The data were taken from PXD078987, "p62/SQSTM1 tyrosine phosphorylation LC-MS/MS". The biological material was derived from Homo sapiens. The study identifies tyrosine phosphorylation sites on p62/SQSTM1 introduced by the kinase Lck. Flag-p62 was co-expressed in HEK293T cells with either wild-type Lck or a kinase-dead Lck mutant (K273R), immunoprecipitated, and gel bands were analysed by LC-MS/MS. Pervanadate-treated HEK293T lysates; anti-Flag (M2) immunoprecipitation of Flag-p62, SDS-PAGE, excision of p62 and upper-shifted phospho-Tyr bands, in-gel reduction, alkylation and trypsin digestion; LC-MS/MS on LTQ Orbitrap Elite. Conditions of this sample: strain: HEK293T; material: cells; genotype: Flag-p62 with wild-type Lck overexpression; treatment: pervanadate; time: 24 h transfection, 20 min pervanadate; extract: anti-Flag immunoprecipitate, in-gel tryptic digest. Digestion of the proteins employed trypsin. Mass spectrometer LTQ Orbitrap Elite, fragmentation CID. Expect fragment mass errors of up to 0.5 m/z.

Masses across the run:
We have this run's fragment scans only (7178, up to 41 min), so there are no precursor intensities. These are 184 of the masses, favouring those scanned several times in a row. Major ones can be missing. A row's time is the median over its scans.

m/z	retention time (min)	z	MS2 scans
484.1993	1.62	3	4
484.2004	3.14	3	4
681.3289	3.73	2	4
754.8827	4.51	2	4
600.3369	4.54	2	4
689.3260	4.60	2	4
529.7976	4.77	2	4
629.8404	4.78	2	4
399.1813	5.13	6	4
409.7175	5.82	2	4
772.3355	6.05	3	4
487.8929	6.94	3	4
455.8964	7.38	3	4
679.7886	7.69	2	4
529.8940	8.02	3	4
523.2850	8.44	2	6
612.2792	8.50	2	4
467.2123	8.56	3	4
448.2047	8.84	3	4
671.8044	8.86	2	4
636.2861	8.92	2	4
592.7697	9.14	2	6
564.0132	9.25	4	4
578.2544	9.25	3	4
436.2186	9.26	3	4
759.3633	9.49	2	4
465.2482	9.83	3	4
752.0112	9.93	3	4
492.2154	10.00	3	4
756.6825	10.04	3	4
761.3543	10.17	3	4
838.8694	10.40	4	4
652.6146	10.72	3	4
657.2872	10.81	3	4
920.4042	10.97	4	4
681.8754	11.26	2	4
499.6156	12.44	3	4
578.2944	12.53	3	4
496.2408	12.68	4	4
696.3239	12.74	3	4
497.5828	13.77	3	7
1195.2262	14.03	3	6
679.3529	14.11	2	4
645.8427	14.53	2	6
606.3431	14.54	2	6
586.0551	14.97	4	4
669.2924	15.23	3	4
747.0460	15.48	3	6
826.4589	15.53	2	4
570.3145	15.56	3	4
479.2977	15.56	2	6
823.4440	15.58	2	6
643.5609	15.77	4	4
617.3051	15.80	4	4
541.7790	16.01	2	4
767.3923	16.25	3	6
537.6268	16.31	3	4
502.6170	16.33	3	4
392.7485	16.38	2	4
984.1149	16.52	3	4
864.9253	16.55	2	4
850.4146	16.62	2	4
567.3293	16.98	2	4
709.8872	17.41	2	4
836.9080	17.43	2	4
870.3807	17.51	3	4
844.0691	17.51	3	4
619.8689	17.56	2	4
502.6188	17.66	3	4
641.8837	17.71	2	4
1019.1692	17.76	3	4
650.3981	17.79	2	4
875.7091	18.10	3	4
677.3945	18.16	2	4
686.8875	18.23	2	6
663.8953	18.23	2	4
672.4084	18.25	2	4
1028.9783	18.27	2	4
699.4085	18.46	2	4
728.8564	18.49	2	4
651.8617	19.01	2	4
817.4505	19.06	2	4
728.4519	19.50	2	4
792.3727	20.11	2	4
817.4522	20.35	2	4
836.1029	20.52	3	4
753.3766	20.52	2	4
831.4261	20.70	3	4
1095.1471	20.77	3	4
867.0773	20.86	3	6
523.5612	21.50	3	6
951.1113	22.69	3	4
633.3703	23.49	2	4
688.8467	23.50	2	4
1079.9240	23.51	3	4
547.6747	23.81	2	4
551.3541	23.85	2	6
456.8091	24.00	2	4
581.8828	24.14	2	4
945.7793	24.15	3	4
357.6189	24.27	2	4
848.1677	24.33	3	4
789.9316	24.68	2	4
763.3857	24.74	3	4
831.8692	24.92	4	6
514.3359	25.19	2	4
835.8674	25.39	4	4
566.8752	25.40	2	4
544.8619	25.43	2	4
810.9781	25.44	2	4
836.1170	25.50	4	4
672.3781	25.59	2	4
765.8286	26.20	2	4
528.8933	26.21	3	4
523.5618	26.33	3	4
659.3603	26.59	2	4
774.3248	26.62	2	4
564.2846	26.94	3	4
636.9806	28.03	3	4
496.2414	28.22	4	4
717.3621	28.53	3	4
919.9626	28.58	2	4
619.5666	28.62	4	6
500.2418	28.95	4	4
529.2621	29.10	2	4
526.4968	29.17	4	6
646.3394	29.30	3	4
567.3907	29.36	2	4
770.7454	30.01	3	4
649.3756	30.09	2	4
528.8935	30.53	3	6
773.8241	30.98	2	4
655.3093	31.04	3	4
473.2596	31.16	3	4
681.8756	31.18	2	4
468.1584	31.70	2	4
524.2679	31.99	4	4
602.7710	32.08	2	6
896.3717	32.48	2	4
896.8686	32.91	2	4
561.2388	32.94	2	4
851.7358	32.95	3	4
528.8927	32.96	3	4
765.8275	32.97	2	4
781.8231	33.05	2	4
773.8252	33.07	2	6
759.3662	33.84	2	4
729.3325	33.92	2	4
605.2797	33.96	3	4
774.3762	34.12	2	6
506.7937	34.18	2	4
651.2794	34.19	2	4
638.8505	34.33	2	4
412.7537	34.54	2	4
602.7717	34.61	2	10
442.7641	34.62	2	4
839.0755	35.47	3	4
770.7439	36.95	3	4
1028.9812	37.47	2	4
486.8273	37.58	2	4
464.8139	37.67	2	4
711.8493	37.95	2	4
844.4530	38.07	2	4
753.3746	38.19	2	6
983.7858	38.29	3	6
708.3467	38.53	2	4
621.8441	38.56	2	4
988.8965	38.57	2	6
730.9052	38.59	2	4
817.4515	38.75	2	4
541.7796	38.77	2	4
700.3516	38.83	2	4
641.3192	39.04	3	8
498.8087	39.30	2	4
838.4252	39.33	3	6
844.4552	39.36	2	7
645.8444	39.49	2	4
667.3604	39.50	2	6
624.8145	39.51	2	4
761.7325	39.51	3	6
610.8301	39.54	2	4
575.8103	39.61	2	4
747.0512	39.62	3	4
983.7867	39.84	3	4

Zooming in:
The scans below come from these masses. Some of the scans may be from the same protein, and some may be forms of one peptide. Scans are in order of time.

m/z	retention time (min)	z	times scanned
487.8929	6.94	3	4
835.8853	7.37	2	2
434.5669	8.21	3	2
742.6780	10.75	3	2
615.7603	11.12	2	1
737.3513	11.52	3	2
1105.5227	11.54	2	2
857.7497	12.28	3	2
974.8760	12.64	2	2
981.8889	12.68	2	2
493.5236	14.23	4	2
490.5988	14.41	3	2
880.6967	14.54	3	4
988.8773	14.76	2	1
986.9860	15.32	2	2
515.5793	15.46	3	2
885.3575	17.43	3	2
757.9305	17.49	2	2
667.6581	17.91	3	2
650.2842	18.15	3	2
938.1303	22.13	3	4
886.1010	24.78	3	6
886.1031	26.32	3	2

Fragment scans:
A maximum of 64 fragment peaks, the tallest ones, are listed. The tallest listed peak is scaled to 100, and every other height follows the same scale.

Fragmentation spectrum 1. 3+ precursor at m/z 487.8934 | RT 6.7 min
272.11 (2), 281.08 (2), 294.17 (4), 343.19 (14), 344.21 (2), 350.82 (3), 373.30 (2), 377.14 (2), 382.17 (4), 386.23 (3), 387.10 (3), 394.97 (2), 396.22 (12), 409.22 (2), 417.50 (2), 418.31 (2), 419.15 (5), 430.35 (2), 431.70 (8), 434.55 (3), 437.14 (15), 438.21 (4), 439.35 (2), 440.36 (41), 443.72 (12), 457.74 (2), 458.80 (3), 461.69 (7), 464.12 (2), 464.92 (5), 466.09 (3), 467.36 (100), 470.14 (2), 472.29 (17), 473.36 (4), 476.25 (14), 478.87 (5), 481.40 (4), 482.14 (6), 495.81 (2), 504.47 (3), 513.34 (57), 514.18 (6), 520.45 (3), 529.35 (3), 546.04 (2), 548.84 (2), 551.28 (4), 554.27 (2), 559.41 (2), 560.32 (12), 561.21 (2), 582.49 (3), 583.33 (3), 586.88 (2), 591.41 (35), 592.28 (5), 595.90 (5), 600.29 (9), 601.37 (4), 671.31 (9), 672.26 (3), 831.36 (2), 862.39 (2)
Sequences that fit: {"(+27.99)-DHRPPC(+57.02)AQEAPR": "likely, 80%"}
Assignments:
272.11 y2+
281.08 b2+
343.19 y3+
396.22 b6++
409.22 a3+
419.15 b3-H2O+
431.70 b7++
437.14 b3+
438.21 b3+ M+1
440.36 y11+++
472.29 y4+
473.36 y4+ M+1
513.34 y9++
560.32 b9++
591.41 y10++
600.29 y5+
601.37 y5+ M+1
671.31 y6+
672.26 y6+ M+1
831.36 y7+
862.39 b7+

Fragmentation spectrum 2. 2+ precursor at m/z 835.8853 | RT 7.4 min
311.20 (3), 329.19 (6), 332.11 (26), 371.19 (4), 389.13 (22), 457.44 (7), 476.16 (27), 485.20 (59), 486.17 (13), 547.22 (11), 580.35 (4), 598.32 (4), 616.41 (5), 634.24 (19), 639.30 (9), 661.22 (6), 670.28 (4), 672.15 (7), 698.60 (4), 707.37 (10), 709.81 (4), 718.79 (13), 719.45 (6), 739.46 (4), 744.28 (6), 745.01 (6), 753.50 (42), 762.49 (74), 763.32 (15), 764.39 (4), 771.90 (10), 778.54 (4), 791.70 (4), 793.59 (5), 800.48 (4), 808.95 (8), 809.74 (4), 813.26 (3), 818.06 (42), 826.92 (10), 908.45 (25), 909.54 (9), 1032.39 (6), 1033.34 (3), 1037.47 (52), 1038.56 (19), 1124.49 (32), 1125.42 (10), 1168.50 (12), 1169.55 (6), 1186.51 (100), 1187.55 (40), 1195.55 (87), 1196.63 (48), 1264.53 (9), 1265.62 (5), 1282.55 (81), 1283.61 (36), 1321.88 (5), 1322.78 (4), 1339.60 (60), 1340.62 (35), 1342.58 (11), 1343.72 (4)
Sequences that fit: {"AGEARPGPTAESASGPSE": "confident, 99%"}
Assignments:
311.20 b4-H2O+
329.19 b4+
332.11 y3+
371.19 y4-H2O+
389.13 y4+
476.16 y5+
485.20 b5+
486.17 b5+ M+1
547.22 y6+
634.24 y7+
639.30 b7+
670.28 b15++
707.37 y15++
718.79 b16++
719.45 b8-NH3+
762.49 b17++
763.32 y8+
764.39 y8+ M+1
771.90 y16++
800.48 y17++
826.92 p-H2O++
908.45 b10+
909.54 b10+ M+1
1032.39 y11+
1033.34 y11+ M+1
1037.47 b11+
1038.56 b11+ M+1
1124.49 b12+
1125.42 b12+ M+1
1168.50 y13-H2O+
1169.55 y13-H2O+ M+1
1186.51 y13+
1187.55 y13+ M+1
1195.55 b13+
1196.63 b13+ M+1
1264.53 b14-H2O+
1282.55 b14+
1283.61 b14+ M+1
1339.60 b15+
1340.62 b15+ M+1
1342.58 y14+
1343.72 y14+ M+1

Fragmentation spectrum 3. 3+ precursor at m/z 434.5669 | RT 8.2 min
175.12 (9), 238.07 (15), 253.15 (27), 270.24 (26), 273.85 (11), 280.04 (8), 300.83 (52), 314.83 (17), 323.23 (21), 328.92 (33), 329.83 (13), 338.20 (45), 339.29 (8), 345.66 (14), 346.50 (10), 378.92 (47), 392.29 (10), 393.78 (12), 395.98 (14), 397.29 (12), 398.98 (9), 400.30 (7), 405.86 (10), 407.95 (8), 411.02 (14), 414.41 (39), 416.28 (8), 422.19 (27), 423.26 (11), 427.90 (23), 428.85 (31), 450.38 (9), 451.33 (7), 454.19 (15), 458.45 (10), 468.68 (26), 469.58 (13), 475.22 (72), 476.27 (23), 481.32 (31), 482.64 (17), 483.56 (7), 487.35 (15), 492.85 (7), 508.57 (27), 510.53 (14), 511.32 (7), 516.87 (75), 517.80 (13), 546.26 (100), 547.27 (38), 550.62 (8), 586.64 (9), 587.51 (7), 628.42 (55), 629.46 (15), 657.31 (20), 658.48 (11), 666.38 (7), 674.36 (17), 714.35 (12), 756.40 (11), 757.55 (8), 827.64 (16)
Sequences that fit: {"LRPGGFQAHYR": "confident, 99%"}
Assignments:
175.12 y1+
253.15 b2-NH3+
270.24 b2+
314.83 b6++
338.20 y2+
378.92 b7++
414.41 b8++
428.85 p-H2O+++
475.22 y3+
476.27 y3+ M+1
481.32 b5+
516.87 y9++
546.26 y4+
547.27 y4+ M+1
628.42 b6+
629.46 b6+ M+1
674.36 y5+
756.40 b7+

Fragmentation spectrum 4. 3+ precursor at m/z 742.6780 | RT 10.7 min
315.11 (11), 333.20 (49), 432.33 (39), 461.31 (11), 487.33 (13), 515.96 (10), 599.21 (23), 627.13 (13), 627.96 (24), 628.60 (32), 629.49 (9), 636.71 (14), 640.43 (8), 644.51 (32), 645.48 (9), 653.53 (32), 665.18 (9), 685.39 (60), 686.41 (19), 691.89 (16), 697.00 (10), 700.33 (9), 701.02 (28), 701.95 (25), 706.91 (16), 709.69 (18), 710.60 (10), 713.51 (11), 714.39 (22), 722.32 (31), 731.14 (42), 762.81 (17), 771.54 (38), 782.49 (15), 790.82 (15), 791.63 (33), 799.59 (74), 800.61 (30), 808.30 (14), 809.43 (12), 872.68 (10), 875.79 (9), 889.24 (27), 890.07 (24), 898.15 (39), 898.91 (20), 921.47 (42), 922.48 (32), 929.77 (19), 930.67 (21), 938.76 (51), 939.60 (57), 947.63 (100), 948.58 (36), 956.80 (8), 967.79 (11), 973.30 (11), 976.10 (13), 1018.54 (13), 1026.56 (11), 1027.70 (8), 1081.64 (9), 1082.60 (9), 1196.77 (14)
Sequences that fit: {"NM(+15.99)VHPNVIC(+57.02)DGC(+71.04)NGPVVGTR": "probable, 85%"}
Assignments:
315.11 y3-H2O+ or y6++
333.20 y3+
432.33 y4+
461.31 b8++
487.33 y9++
515.96 y10++
628.60 y6+
629.49 y6+ M+1
653.53 y12++
685.39 y7+
686.41 y7+ M+1
714.39 b12++
771.54 b13++
782.49 y8-NH3+
799.59 y8+
800.61 y8+ M+1
808.30 b7+
898.15 b16++
921.47 b8+
922.48 b8+ M+1
947.63 b17++
976.10 b18++
1026.56 b19++
1081.64 b9+

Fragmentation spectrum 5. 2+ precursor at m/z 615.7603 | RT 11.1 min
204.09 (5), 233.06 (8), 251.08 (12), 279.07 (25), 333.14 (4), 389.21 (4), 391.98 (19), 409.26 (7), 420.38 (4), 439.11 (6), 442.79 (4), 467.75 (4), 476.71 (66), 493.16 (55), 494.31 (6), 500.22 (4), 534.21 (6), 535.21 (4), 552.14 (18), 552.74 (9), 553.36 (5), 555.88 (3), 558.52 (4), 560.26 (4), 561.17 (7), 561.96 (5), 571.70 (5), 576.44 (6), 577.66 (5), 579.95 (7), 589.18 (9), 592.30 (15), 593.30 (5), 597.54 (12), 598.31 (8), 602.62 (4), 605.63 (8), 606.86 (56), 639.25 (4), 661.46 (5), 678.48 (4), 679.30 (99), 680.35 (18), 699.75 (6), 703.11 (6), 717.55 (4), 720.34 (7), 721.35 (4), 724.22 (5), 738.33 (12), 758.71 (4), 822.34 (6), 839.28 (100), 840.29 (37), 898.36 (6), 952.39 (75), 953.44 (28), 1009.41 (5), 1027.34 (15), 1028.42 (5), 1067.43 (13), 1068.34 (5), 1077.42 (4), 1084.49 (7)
Sequences that fit: {"YDLC(+57.02)SVC(+57.02)EGK": "confident, 99%"}
Assignments:
204.09 y2+
251.08 a2+
279.07 b2+
333.14 y3+
391.98 b3+
476.71 y8++
493.16 y4+
494.31 y4+ M+1
552.14 b4+
592.30 y5+
593.30 y5+ M+1
606.86 p-H2O++
639.25 b5+
679.30 y6+
680.35 y6+ M+1
720.34 b6-H2O+
721.35 b6-H2O+ M+1
738.33 b6+
822.34 y7-NH3+
839.28 y7+
840.29 y7+ M+1
898.36 b7+
952.39 y8+
953.44 y8+ M+1
1009.41 b8-H2O+
1027.34 b8+
1028.42 b8+ M+1
1067.43 y9+
1068.34 y9+ M+1
1084.49 b9+

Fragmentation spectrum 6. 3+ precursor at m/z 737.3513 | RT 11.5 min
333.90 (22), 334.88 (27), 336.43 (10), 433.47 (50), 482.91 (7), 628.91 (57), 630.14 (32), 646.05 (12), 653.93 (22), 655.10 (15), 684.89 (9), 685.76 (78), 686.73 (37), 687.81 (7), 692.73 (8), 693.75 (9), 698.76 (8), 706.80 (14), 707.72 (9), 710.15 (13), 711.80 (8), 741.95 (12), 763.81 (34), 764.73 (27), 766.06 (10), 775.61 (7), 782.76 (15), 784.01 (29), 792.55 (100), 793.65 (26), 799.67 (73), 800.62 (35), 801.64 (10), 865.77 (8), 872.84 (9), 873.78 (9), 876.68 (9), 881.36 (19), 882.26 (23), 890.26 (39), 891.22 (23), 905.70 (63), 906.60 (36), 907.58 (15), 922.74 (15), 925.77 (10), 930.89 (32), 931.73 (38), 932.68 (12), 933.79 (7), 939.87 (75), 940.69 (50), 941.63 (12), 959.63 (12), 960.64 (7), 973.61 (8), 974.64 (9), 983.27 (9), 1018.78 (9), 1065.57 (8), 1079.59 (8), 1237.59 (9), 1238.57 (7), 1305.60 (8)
Against scan 4, the neutral mass is about 15.98 Da lighter. Recurring here: that scan's y7+ and y8+. Moved by the same mass, divided by the ion's charge: that scan's b7+ to 792.55, b8+ to 905.70, b9+ to 1065.57, b12++ to 706.80, b13++ to 763.81.
Sequences that fit: {"NMVHPNVIC(+57.02)DGC(+71.04)NGPVVGTR": "likely, 70%"}
Assignments:
685.76 y7+
686.73 y7+ M+1
706.80 b12++
710.15 y13++
763.81 b13++
775.61 b7-NH3+
792.55 b7+
793.65 b7+ M+1
799.67 y8+
800.62 y8+ M+1
890.26 b16++
905.70 b8+
906.60 b8+ M+1
930.89 b17-H2O++
939.87 b17++
973.61 y9+
983.27 y18++
1018.78 b19++
1065.57 b9+
1237.59 b11+
1238.57 b11+ M+1
1305.60 y12+

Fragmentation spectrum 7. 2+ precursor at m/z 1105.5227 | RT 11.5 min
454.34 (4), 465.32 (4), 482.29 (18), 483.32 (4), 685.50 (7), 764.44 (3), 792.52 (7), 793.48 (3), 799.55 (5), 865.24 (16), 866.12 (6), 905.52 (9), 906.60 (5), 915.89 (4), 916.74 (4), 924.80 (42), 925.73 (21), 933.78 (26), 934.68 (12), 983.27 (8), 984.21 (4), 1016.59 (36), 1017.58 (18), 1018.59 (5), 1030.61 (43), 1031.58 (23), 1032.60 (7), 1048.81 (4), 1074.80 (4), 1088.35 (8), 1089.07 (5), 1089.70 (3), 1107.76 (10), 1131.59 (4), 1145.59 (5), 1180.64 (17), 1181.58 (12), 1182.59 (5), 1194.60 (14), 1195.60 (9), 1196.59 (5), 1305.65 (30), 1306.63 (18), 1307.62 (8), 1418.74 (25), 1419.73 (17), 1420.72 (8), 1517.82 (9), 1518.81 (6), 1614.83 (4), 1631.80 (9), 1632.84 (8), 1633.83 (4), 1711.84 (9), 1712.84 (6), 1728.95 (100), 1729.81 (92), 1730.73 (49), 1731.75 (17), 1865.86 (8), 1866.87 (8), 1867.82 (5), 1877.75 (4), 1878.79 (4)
Against scan 4, this peptide measures about 15.98 Da lighter. Shared peaks include scan 4's y7+ and y8+. Moved by the same mass: scan 4's b7+ to 792.52, b8+ to 905.52.
Sequences that fit: {"NMVHPNVIC(+57.02)DGC(+71.04)NGPVVGTR": "likely, 75%"}
Assignments:
454.34 a4+
465.32 b4-NH3+
482.29 b4+
483.32 b4+ M+1
685.50 y7+
764.44 a7+
792.52 b7+
793.48 b7+ M+1
799.55 y8+
865.24 y16++
905.52 b8+
906.60 b8+ M+1
924.80 y17-H2O++
933.78 y17++
983.27 y18++
1030.61 y10+
1031.58 y10+ M+1
1048.81 y19++
1145.59 y11+
1180.64 b10+
1181.58 b10+ M+1
1305.65 y12+
1306.63 y12+ M+1
1418.74 y13+
1419.73 y13+ M+1
1517.82 y14+
1518.81 y14+ M+1
1614.83 y15-NH3+
1631.80 y15+
1632.84 y15+ M+1
1711.84 y16-NH3+
1712.84 y16-NH3+ M+1
1728.95 y16+
1729.81 y16+ M+1
1865.86 y17+
1866.87 y17+ M+1

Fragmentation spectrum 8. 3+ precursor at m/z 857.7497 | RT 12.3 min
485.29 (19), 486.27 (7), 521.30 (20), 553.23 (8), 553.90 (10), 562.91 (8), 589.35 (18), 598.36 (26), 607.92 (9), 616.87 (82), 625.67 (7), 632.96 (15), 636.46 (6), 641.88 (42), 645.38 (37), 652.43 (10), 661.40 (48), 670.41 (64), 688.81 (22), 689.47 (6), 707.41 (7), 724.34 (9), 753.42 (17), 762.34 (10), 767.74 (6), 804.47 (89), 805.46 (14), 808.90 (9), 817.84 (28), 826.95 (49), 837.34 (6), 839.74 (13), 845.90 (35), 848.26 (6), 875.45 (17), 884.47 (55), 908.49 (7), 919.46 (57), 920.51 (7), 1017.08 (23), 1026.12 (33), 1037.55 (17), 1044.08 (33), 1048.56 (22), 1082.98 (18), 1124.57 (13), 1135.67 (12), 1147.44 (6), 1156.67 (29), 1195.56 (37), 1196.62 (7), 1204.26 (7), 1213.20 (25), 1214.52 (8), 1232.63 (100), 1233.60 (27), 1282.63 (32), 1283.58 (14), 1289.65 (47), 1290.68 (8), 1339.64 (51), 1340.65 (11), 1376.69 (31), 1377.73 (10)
Compared with scan 2, this peptide measures about 900.47 Da heavier. Recurring here: scan 2's b10+, b11+, b12+, b13+, b14+, b15+, b15++ and b17++. Shifted by that mass: scan 2's y3+ to 1232.63 (y11+ here), y4+ to 1289.65 (y12+ here), y5+ to 1376.69 (y13+ here).
Sequences that fit: {"AGEARPGPTAESASGPSEDPSVNFLK": "confident, 99%"}
Assignments:
485.29 b5+
486.27 b5+ M+1
521.30 y4+
562.91 b12++
589.35 b13-H2O++
598.36 b13++
616.87 y11++
632.96 b14-H2O++
641.88 b14++
645.38 y12++
661.40 b15-H2O++
670.41 b15++
688.81 y13++
707.41 y6+
724.34 y14++
753.42 b17-H2O++
762.34 b17++
767.74 y15++
804.47 y7+
805.46 y7+ M+1
826.95 b18++
837.34 b9+
875.45 b19-H2O++
884.47 b19++
908.49 b10+
919.46 y8+
920.51 y8+ M+1
1017.08 b22-H2O++
1026.12 b22++
1037.55 b11+
1044.08 y21++
1048.56 y9+
1082.98 b23++
1124.57 b12+
1135.67 y10+
1147.44 b24-H2O++
1156.67 b24++
1195.56 b13+
1196.62 b13+ M+1
1204.26 b25-H2O++
1213.20 b25++ or y24-H2O++
1214.52 y11-H2O+
1232.63 y11+
1233.60 y11+ M+1
1282.63 b14+
1283.58 b14+ M+1
1289.65 y12+
1290.68 y12+ M+1
1339.64 b15+
1340.65 b15+ M+1
1376.69 y13+
1377.73 y13+ M+1

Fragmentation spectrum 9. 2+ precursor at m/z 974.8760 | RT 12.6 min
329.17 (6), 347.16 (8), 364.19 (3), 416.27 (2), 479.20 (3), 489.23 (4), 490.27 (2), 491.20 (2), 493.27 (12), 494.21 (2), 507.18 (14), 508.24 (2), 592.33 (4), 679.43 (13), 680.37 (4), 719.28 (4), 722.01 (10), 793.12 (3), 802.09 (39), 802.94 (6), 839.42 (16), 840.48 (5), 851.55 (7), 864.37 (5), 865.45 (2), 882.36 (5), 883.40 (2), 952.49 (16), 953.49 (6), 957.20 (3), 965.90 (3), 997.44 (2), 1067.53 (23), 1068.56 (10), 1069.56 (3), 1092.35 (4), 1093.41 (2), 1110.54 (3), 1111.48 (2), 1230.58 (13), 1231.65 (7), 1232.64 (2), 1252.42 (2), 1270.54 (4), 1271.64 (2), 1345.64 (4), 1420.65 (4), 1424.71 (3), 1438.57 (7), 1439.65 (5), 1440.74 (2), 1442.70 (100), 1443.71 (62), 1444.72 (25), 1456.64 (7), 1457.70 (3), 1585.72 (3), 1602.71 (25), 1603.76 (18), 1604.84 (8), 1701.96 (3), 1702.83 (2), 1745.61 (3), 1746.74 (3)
Relative to scan 5, the neutral mass is about 718.23 Da heavier. Recurring here: that scan's y4+, y5+, y6+, y7+, y8+ and y9+. Shifted by that mass: scan 5's b2+ to 997.44 (b8+ here), b3+ to 1110.54 (b9+ here), b4+ to 1270.54 (b10+ here), b6+ to 1456.64 (b12+ here), b8+ to 1745.61 (b14+ here).
Sequences that fit: {"C(+57.02)SVC(+57.02)PDYDLC(+57.02)SVC(+57.02)EGK": "probable, 90%"}
Assignments:
329.17 b3-H2O+
347.16 b3+
479.20 a4+
489.23 b4-H2O+
493.27 y4+
494.21 y4+ M+1
507.18 b4+
508.24 b4+ M+1
592.33 y5+
679.43 y6+
680.37 y6+ M+1
719.28 b6+
722.01 y12++
802.09 y13++
839.42 y7+
840.48 y7+ M+1
851.55 y14++
864.37 b7-H2O+
865.45 b7-H2O+ M+1
882.36 b7+
883.40 b7+ M+1
952.49 y8+
953.49 y8+ M+1
965.90 p-H2O++
997.44 b8+
1067.53 y9+
1068.56 y9+ M+1
1110.54 b9+
1111.48 b9+ M+1
1230.58 y10+
1231.65 y10+ M+1
1252.42 b10-H2O+
1270.54 b10+
1271.64 b10+ M+1
1345.64 y11+
1424.71 y12-H2O+
1438.57 b12-H2O+
1439.65 b12-H2O+ M+1
1442.70 y12+
1443.71 y12+ M+1
1456.64 b12+
1457.70 b12+ M+1
1585.72 y13-NH3+
1602.71 y13+
1603.76 y13+ M+1
1745.61 b14+
1746.74 b14+ M+1

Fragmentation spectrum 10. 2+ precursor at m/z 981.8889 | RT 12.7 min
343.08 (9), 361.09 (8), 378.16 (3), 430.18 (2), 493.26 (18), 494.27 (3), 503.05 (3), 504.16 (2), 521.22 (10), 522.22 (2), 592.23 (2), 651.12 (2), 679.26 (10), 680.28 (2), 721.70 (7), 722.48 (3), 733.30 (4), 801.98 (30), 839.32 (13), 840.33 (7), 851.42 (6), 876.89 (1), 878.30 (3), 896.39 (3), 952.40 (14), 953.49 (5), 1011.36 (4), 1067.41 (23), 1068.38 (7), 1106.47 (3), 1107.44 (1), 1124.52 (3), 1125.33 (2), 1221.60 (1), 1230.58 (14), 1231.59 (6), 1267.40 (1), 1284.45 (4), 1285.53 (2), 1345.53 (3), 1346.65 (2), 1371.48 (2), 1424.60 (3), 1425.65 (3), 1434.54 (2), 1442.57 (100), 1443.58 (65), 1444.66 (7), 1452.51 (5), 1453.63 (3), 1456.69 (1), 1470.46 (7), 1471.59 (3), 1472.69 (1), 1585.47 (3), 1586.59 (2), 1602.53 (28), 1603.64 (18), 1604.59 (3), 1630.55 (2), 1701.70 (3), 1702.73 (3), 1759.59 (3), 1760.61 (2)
Against scan 9, the neutral mass is about 14.03 Da heavier. Recurring here: scan 9's y9+, y10+, y11+, y12+, y12++, y13+, y13++ and y14++. Moved by the same mass: that scan's b3+ to 361.09, b4+ to 521.22, b6+ to 733.30, b7+ to 896.39, b8+ to 1011.36.
Sequences that fit: {"C(+71.04)SVC(+57.02)PDYDLC(+57.02)SVC(+57.02)EGK": "likely, 75%"}
Assignments:
343.08 b3-H2O+
361.09 b3+
493.26 y4+
494.27 y4+ M+1
503.05 b4-H2O+
521.22 b4+
522.22 b4+ M+1
592.23 y5+
679.26 y6+
680.28 y6+ M+1
721.70 y12++
733.30 b6+
801.98 y13++
839.32 y7+
840.33 y7+ M+1
851.42 y14++
878.30 b7-H2O+
896.39 b7+
952.40 y8+
953.49 y8+ M+1
1011.36 b8+
1067.41 y9+
1068.38 y9+ M+1
1106.47 b9-H2O+
1124.52 b9+
1125.33 b9+ M+1
1230.58 y10+
1231.59 y10+ M+1
1284.45 b10+
1285.53 b10+ M+1
1345.53 y11+
1346.65 y11+ M+1
1371.48 b11+
1424.60 y12-H2O+
1425.65 y12-H2O+ M+1
1442.57 y12+
1443.58 y12+ M+1
1452.51 b12-H2O+
1453.63 b12-H2O+ M+1
1470.46 b12+
1471.59 b12+ M+1
1585.47 y13-NH3+
1586.59 y13-NH3+ M+1
1602.53 y13+
1603.64 y13+ M+1
1630.55 b13+
1701.70 y14+
1702.73 y14+ M+1
1759.59 b14+
1760.61 b14+ M+1

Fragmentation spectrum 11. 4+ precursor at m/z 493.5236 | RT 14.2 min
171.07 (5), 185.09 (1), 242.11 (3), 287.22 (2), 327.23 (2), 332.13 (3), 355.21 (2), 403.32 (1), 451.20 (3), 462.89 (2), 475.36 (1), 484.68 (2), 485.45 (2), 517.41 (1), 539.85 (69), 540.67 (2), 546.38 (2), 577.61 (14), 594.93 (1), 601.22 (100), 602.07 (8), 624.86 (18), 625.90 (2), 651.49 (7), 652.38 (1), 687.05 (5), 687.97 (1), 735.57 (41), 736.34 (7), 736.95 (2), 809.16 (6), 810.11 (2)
Sequences that fit: {"VAALFPALRPGGFQAHYR": "confident, 99%"}
Assignments:
171.07 b2+
242.11 b3+
327.23 a4+
539.85 y14+++
577.61 y15+++
601.22 y16+++
624.86 y17+++
651.49 y11++
687.05 y12++
735.57 y13++

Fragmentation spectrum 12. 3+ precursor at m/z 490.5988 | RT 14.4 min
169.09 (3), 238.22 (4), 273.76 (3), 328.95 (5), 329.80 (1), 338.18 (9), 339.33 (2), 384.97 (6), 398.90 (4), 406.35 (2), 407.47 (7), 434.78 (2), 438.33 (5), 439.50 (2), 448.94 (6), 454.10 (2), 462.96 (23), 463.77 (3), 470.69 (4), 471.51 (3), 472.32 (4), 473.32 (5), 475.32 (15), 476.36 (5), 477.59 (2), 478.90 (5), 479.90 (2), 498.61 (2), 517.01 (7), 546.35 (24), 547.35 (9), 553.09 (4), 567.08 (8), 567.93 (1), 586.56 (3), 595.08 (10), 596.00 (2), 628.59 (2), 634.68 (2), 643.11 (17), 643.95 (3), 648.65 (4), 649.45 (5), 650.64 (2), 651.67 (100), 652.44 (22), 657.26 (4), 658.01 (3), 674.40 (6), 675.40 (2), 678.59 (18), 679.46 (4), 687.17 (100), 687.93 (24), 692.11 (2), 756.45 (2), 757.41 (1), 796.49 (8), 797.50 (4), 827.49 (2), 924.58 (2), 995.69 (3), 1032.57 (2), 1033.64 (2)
Relative to scan 3, the neutral mass is about 168.10 Da heavier. Shared peaks include that scan's y2+, y3+, y4+, y5+ and y9++. Shifted by that mass, divided by the ion's charge: scan 3's b2+ to 438.33 (b4+ here), b5+ to 649.45 (b7+ here), b6+ to 796.49 (b8+ here), b6++ to 398.90 (b8++ here), b7+ to 924.58 (b9+ here).
Sequences that fit: {"PALRPGGFQAHYR": "confident, 99%"}
Assignments:
169.09 b2+
238.22 y3++
273.76 y4++
338.18 y2+
398.90 b8++
438.33 b4+
439.50 b4+ M+1
462.96 b9++
475.32 y3+
476.36 y3+ M+1
517.01 y9++
546.35 y4+
547.35 y4+ M+1
567.08 b11++
595.08 y10++
643.11 y11-NH3++
649.45 b7+
650.64 b7+ M+1
651.67 y11++
674.40 y5+
675.40 y5+ M+1
678.59 y12-NH3++
687.17 y12++
796.49 b8+
797.50 b8+ M+1
924.58 b9+
995.69 b10+
1032.57 y9+

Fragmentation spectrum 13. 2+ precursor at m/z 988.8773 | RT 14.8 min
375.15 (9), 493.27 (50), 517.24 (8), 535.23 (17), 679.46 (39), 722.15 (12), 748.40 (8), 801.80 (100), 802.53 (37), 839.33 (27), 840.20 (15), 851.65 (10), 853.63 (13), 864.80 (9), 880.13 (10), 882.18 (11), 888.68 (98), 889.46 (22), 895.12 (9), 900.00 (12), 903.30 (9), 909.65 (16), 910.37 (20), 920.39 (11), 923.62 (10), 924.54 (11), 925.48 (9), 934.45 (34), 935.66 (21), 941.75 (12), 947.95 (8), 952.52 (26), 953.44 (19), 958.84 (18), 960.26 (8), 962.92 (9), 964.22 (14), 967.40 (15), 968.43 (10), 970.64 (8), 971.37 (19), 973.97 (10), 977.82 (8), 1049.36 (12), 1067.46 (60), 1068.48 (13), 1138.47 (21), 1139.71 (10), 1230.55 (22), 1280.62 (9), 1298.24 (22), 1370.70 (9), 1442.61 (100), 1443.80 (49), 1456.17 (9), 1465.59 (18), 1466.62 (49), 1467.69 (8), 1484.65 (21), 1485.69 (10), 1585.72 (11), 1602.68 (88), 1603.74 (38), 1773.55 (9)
Relative to scan 9, the neutral mass is about 28.00 Da heavier. The peaks in common include that scan's y7+, y8+, y9+, y10+, y12+, y13+, y13++ and y14++. Shifted by that mass: scan 9's b3+ to 375.15, b4+ to 535.23, b7+ to 910.37, b9+ to 1138.47, b12+ to 1484.65.
Sequences that fit: {"(+27.99)-C(+57.02)SVC(+57.02)PDYDLC(+57.02)SVC(+57.02)EGK": "probable, 90%"}
Assignments:
375.15 b3+
493.27 y4+
517.24 b4-H2O+
535.23 b4+
679.46 y6+
801.80 y13++
839.33 y7+
840.20 y7+ M+1
851.65 y14++
895.12 y15++
910.37 b7+
952.52 y8+
953.44 y8+ M+1
1067.46 y9+
1068.48 y9+ M+1
1138.47 b9+
1230.55 y10+
1442.61 y12+
1443.80 y12+ M+1
1466.62 b12-H2O+
1467.69 b12-H2O+ M+1
1484.65 b12+
1485.69 b12+ M+1
1602.68 y13+
1603.74 y13+ M+1
1773.55 b14+

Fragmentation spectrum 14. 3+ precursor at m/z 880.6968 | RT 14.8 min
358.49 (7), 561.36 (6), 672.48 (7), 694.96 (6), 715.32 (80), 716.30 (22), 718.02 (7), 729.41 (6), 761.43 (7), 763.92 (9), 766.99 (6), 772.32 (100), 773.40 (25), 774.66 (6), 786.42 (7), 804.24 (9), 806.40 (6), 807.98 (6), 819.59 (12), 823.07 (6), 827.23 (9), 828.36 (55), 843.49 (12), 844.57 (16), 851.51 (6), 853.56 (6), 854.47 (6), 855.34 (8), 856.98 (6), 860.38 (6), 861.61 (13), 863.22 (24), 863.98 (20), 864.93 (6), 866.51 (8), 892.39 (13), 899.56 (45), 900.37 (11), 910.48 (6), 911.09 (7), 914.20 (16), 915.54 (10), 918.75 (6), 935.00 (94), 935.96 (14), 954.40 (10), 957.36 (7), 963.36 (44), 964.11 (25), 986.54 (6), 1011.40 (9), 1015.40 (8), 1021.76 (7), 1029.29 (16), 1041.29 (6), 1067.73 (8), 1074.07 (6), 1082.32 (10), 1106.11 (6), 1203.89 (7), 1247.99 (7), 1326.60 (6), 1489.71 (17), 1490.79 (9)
Sequences that fit: {"FSFC(+71.04)C(+57.02)SPEPEAEAEAAAGPGPC(+57.02)ER": "unlikely, 35%"}
Assignments:
561.36 y4+
715.32 y6+
763.92 b13++
772.32 y7+
773.40 y7+ M+1
806.40 y16++
819.59 b14-H2O++
828.36 b14++
843.49 y8+
899.56 b16++
910.48 y18-H2O++
935.00 b17++
963.36 b18++ or y19++
1011.40 b8-H2O+
1029.29 b8+
1326.60 b11+

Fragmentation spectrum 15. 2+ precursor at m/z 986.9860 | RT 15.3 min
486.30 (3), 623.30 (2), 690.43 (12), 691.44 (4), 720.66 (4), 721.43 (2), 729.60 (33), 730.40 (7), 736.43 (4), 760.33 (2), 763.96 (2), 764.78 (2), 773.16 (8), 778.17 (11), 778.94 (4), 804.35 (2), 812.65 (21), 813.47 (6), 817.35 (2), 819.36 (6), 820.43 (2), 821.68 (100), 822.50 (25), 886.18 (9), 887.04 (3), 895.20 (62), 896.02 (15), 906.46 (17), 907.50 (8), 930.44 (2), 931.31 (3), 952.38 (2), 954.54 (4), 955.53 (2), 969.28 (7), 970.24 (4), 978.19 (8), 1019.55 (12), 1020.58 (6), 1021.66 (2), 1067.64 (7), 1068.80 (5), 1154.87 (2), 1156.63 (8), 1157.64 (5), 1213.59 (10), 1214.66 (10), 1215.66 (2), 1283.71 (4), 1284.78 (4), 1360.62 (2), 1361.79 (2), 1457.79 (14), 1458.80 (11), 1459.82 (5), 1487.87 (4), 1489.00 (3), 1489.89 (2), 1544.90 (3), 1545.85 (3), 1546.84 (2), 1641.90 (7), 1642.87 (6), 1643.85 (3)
Sequences that fit: {"LAFPSPFGHLSEGFSHSR": "confident, 99%"}
Assignments:
486.30 y4+
690.43 y6+
691.44 y6+ M+1
729.60 y13++
763.96 y14-H2O++
773.16 y14++
812.65 y15-H2O++
819.36 y7+
820.43 y7+ M+1
821.68 y15++
886.18 y16-H2O++
895.20 y16++
906.46 y8+
907.50 y8+ M+1
954.54 b9+
955.53 b9+ M+1
978.19 p-H2O++
1019.55 y9+
1020.58 y9+ M+1
1067.64 b10+
1068.80 b10+ M+1
1156.63 y10+
1157.64 y10+ M+1
1213.59 y11+
1214.66 y11+ M+1
1283.71 b12+
1457.79 y13+
1458.80 y13+ M+1
1487.87 b14+
1489.00 b14+ M+1
1544.90 y14+
1545.85 y14+ M+1
1641.90 y15+
1642.87 y15+ M+1

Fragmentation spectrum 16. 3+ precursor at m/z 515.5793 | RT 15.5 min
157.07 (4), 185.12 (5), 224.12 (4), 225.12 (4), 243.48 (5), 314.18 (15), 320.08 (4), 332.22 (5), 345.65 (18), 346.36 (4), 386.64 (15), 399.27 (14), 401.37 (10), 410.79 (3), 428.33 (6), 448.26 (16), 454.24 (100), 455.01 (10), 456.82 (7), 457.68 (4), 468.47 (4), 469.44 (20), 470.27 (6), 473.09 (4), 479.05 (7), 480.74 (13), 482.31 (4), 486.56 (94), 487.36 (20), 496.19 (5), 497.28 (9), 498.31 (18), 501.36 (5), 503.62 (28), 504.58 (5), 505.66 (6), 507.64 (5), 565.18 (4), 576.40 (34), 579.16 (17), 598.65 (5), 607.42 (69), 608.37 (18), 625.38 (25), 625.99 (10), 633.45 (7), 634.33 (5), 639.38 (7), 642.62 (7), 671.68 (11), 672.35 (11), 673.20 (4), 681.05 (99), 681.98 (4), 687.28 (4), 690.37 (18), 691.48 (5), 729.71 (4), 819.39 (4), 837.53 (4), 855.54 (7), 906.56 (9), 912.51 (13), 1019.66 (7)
Relative to scan 15, the neutral mass is about 428.24 Da lighter. Shared peaks include scan 15's y6+, y7+, y8+ and y9+. Moved by the same mass, divided by the ion's charge: scan 15's b10+ to 639.38 (b6+ here), b12+ to 855.54 (b8+ here), y15++ to 607.42 (y11++ here), y16++ to 681.05 (y12++ here).
Sequences that fit: {"SPFGHLSEGFSHSR": "confident, 99%"}
Assignments:
185.12 b2+
314.18 b3-H2O+
332.22 b3+
345.65 y6++
386.64 y10+++
399.27 y3+
401.37 y7-H2O++
428.33 b8++
456.82 b9++
486.56 y4+ or y13+++
498.31 a5+
579.16 y10++
607.42 y11++
639.38 b6+
642.62 b12++
681.05 y12++
690.37 y6+
691.48 y6+ M+1
819.39 y7+
855.54 b8+
906.56 y8+
912.51 b9+
1019.66 y9+

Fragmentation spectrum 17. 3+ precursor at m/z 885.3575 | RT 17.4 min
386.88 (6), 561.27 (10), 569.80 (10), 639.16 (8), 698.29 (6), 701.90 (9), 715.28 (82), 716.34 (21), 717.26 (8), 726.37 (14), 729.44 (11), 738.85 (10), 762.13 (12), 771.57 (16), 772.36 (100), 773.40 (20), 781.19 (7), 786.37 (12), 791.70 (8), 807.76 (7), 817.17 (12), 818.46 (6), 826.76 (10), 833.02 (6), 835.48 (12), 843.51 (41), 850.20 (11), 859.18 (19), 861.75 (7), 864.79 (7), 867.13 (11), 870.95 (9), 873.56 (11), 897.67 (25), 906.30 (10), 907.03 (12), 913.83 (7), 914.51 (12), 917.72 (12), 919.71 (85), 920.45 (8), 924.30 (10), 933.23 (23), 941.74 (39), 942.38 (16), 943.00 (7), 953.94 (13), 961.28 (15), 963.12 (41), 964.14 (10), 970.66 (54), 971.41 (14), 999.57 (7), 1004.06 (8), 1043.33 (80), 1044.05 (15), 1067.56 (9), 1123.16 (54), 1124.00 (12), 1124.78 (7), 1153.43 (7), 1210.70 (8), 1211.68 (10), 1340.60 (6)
Sequences that fit: {"(+27.99)-FSFC(+57.02)C(+57.02)SPEPEAEAEAAAGPGPC(+57.02)ER": "unlikely, 35%"}
Assignments:
386.88 y7++
561.27 y4+
698.29 y6-NH3+
715.28 y6+
716.34 y6+ M+1
726.37 b12-H2O++
772.36 y7+
773.40 y7+ M+1
817.17 b6+
835.48 b14++
843.51 y8+
870.95 y17++ or b15++
906.30 b16++
914.51 y9+
919.71 y18++
941.74 b17++
963.12 y19++
970.66 b18++
1043.33 b8+ or y20++
1123.16 y21++
1340.60 b11+

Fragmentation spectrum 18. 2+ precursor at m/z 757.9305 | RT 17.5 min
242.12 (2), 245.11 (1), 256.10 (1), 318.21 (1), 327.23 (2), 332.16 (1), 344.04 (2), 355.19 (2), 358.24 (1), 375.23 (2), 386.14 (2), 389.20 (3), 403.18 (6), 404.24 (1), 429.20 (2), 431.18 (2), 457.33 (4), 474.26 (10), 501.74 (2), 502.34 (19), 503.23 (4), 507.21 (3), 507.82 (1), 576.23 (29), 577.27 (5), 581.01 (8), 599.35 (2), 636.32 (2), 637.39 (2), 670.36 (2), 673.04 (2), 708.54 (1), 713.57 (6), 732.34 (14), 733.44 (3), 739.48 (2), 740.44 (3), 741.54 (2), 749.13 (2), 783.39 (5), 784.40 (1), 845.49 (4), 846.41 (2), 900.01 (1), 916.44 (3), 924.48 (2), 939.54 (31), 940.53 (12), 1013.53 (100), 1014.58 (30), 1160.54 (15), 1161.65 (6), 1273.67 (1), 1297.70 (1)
Sequences that fit: {"VAALFPALRPGGFQA": "confident, 99%"}
Assignments:
355.19 b4+
474.26 a5+
502.34 b5+
503.23 b5+ M+1
507.21 y10++
576.23 y6+
577.27 y6+ M+1
581.01 y11++
670.36 b7+
732.34 y7+
733.44 y7+ M+1
783.39 b8+
784.40 b8+ M+1
845.49 y8+
846.41 y8+ M+1
916.44 y9+
939.54 b9+
940.53 b9+ M+1
1013.53 y10+
1014.58 y10+ M+1
1160.54 y11+
1161.65 y11+ M+1
1297.70 b13+

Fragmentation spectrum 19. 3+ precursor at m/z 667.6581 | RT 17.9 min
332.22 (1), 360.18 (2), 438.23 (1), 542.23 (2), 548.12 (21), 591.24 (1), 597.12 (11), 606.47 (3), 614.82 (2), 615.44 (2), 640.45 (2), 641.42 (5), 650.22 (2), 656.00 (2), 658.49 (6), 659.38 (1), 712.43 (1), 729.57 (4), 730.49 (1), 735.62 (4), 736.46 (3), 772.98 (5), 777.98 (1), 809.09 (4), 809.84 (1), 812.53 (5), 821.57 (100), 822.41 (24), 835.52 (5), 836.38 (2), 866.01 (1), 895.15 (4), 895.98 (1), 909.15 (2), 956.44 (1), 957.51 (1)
Sequences that fit: {"(+27.99)-LAFPSPFGHLSEGFSHSR": "unlikely, 35%"}
Assignments:
360.18 b3+
548.12 y15+++ or b10++
597.12 y16+++
641.42 b6+
729.57 y13++
772.98 y14++
812.53 y15-H2O++
821.57 y15++
895.15 y16++

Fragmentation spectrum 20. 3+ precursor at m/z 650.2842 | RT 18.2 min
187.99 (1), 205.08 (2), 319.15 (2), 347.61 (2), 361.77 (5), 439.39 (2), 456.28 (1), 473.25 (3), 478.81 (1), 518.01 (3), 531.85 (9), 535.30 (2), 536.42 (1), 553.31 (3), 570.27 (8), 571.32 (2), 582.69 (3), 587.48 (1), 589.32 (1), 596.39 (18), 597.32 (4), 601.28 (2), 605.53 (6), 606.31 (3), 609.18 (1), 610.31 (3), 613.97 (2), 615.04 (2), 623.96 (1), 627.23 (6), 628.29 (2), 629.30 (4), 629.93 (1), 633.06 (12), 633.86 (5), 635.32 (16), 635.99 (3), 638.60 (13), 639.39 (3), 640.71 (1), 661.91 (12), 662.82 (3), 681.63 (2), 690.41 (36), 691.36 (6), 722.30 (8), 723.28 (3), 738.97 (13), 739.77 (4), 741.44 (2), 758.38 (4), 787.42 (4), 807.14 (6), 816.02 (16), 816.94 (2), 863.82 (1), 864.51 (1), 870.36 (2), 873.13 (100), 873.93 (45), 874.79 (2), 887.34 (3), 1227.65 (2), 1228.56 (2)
Sequences that fit: {"HGHFGWPGWEMGPPGNW": "confident, 99%"}
Assignments:
205.08 y1+
361.77 b6++
473.25 y4+
531.85 b9++
553.31 y5-NH3+
570.27 y5+
571.32 y5+ M+1
596.39 b10++
610.31 y6-NH3+
627.23 y6+
628.29 y6+ M+1
661.91 b11++
690.41 b12++
722.30 b6+
723.28 b6+ M+1
738.97 b13++
758.38 y7+
787.42 b14++
816.02 b15++
873.13 b16++
887.34 y8+
1227.65 y11+
1228.56 y11+ M+1

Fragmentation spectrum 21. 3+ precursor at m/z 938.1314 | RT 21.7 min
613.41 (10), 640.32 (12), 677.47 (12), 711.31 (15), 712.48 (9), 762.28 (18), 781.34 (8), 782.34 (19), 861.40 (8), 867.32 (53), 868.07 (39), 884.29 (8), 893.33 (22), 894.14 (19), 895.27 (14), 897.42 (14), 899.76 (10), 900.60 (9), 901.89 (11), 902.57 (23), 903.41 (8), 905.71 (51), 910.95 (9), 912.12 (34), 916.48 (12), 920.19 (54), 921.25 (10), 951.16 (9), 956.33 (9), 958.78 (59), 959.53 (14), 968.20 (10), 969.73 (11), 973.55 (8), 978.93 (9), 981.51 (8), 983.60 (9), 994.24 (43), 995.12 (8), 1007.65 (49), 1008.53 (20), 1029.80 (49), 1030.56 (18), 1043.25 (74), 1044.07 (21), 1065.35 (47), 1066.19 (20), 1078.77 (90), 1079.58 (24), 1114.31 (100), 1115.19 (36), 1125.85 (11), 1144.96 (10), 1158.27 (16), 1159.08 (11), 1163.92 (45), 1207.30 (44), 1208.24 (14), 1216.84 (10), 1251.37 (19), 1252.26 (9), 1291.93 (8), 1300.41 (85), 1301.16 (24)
Sequences that fit: {"NVGESVAAALS(+79.97)PLGIEVDIDVEHGGKR": "probable, 95%"}
Assignments:
640.32 b7-NH3+
677.47 y12++
711.31 b8-NH3+
712.48 b8-NH3+ M+1
762.28 y14++
781.34 b9-H2O+
782.34 y7+
867.32 y16++ or y25+++
897.42 y8+
901.89 b18++ or y17-H3PO4++
905.71 p-H3PO4+++
951.16 y17++
958.78 b19++ or y18-H3PO4++
981.51 b11-H3PO4+
994.24 y19-H3PO4++
1007.65 y18++
1029.80 y20-H3PO4++
1043.25 y19++
1065.35 b21++ or y21-H3PO4++
1078.77 y20++
1114.31 y21++
1163.92 y22++
1207.30 y23++
1251.37 y25-H3PO4++
1300.41 y25++

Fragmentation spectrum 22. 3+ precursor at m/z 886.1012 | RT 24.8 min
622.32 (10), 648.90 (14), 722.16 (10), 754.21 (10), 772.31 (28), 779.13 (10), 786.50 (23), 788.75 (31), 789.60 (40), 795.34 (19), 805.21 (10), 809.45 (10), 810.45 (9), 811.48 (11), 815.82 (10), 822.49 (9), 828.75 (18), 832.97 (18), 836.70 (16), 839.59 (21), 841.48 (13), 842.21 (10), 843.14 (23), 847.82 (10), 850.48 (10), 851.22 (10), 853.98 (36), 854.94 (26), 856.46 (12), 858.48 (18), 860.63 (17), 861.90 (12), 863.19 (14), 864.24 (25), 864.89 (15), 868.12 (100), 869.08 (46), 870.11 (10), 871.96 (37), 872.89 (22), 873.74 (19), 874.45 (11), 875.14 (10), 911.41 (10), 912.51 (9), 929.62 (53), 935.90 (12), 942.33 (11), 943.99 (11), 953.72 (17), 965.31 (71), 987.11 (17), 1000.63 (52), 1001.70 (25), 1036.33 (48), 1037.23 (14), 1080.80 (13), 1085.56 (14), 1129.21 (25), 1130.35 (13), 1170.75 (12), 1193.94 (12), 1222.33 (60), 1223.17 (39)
Relative to scan 21, this peptide measures about 156.09 Da lighter. Shifted by that mass, divided by the ion's charge: that scan's y18++ to 929.62 (y17++ here), y19++ to 965.31 (y18++ here), y20++ to 1000.63 (y19++ here), y21++ to 1036.33 (y20++ here), y22++ to 1085.56 (y21++ here).
Sequences that fit: {"NVGESVAAALS(+79.97)PLGIEVDIDVEHGGK": "probable, 85%"}
Assignments:
789.60 y15++
929.62 y17++
965.31 y18++
1000.63 y19++
1036.33 y20++
1085.56 y21++
1129.21 y22++
1222.33 y24++

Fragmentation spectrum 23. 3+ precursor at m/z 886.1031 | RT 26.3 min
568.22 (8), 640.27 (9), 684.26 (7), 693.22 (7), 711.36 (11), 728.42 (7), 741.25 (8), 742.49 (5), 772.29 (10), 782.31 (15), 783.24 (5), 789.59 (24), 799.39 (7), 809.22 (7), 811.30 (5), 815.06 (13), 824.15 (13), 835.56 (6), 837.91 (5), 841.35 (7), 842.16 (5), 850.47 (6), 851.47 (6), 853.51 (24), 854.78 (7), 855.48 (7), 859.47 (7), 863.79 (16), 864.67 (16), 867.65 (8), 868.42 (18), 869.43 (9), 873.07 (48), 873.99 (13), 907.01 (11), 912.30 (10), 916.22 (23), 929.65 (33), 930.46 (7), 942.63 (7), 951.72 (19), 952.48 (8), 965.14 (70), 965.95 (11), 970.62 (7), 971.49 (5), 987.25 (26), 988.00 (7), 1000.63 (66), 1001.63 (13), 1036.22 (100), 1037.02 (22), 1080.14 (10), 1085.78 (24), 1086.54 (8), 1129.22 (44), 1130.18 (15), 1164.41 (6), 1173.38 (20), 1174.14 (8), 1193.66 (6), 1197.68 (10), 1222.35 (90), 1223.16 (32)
The same precursor as scan 22, but 2 min later. Shared peaks include that scan's y15++, y17++, y18++, y19++, y20++, y21++, y22++ and y24++.
Sequences that fit: {"NVGESVAAALS(+79.97)PLGIEVDIDVEHGGK": "confident, 98%"}
Assignments:
568.22 b6-H2O+
640.27 b7-NH3+
684.26 y13++
711.36 b8-NH3+
728.42 b8+
741.25 y7+ or y14++
782.31 b9-NH3+
783.24 b9-NH3+ M+1
789.59 y15++
799.39 b9+
824.15 y16-H3PO4++
873.07 y16++
912.30 b10+
916.22 y18-H3PO4++
929.65 y17++
951.72 y19-H3PO4++
965.14 y18++
987.25 y20-H3PO4++
1000.63 y19++
1036.22 y20++
1080.14 y22-H3PO4++
1085.78 y21++
1129.22 y22++
1173.38 y24-H3PO4++
1193.66 y23++
1197.68 y11+
1222.35 y24++

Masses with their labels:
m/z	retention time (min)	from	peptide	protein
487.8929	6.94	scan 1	(+27.99)-DHRPPC(+57.02)AQEAPR (uncertain)	SQSTM1, if the peptide is right
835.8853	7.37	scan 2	AGEARPGPTAESASGPSE	SQSTM1
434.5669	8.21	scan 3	LRPGGFQAHYR	SQSTM1
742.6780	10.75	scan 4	NM(+15.99)VHPNVIC(+57.02)DGC(+71.04)NGPVVGTR	SQSTM1
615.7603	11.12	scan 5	YDLC(+57.02)SVC(+57.02)EGK	SQSTM1
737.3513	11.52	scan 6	NMVHPNVIC(+57.02)DGC(+71.04)NGPVVGTR (uncertain)	SQSTM1, if the peptide is right
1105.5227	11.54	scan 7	NMVHPNVIC(+57.02)DGC(+71.04)NGPVVGTR (uncertain)	SQSTM1, if the peptide is right
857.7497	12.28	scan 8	AGEARPGPTAESASGPSEDPSVNFLK	SQSTM1
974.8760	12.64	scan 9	C(+57.02)SVC(+57.02)PDYDLC(+57.02)SVC(+57.02)EGK	SQSTM1
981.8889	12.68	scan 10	C(+71.04)SVC(+57.02)PDYDLC(+57.02)SVC(+57.02)EGK (uncertain)	SQSTM1, if the peptide is right
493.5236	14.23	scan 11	VAALFPALRPGGFQAHYR	SQSTM1
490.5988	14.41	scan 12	PALRPGGFQAHYR	SQSTM1
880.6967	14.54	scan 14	FSFC(+71.04)C(+57.02)SPEPEAEAEAAAGPGPC(+57.02)ER (only a guess)	SQSTM1, if the peptide is right
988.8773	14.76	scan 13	(+27.99)-C(+57.02)SVC(+57.02)PDYDLC(+57.02)SVC(+57.02)EGK	SQSTM1
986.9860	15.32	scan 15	LAFPSPFGHLSEGFSHSR	SQSTM1
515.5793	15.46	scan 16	SPFGHLSEGFSHSR	SQSTM1
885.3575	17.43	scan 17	(+27.99)-FSFC(+57.02)C(+57.02)SPEPEAEAEAAAGPGPC(+57.02)ER (only a guess)	SQSTM1, if the peptide is right
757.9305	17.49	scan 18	VAALFPALRPGGFQA	SQSTM1
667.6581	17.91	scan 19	(+27.99)-LAFPSPFGHLSEGFSHSR (only a guess)	SQSTM1, if the peptide is right
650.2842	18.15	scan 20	HGHFGWPGWEMGPPGNW	SQSTM1
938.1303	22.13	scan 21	NVGESVAAALS(+79.97)PLGIEVDIDVEHGGKR	SQSTM1
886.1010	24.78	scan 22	NVGESVAAALS(+79.97)PLGIEVDIDVEHGGK	SQSTM1
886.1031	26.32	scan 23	NVGESVAAALS(+79.97)PLGIEVDIDVEHGGK	SQSTM1

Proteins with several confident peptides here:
- Scans 2, 3, 4, 5, 8, 9, 11, 12, 13, 15, 16, 18, 20, 21, 22 and 23: 14 peptides of Sequestosome-1 (SQSTM1, Q13501). These scans cover residues 51-68, 120-139, 142-157, 166-183, 190-206 and 213-265 of its 440 residues. Scans 1, 6, 7, 10, 14, 17 and 19 may belong here too.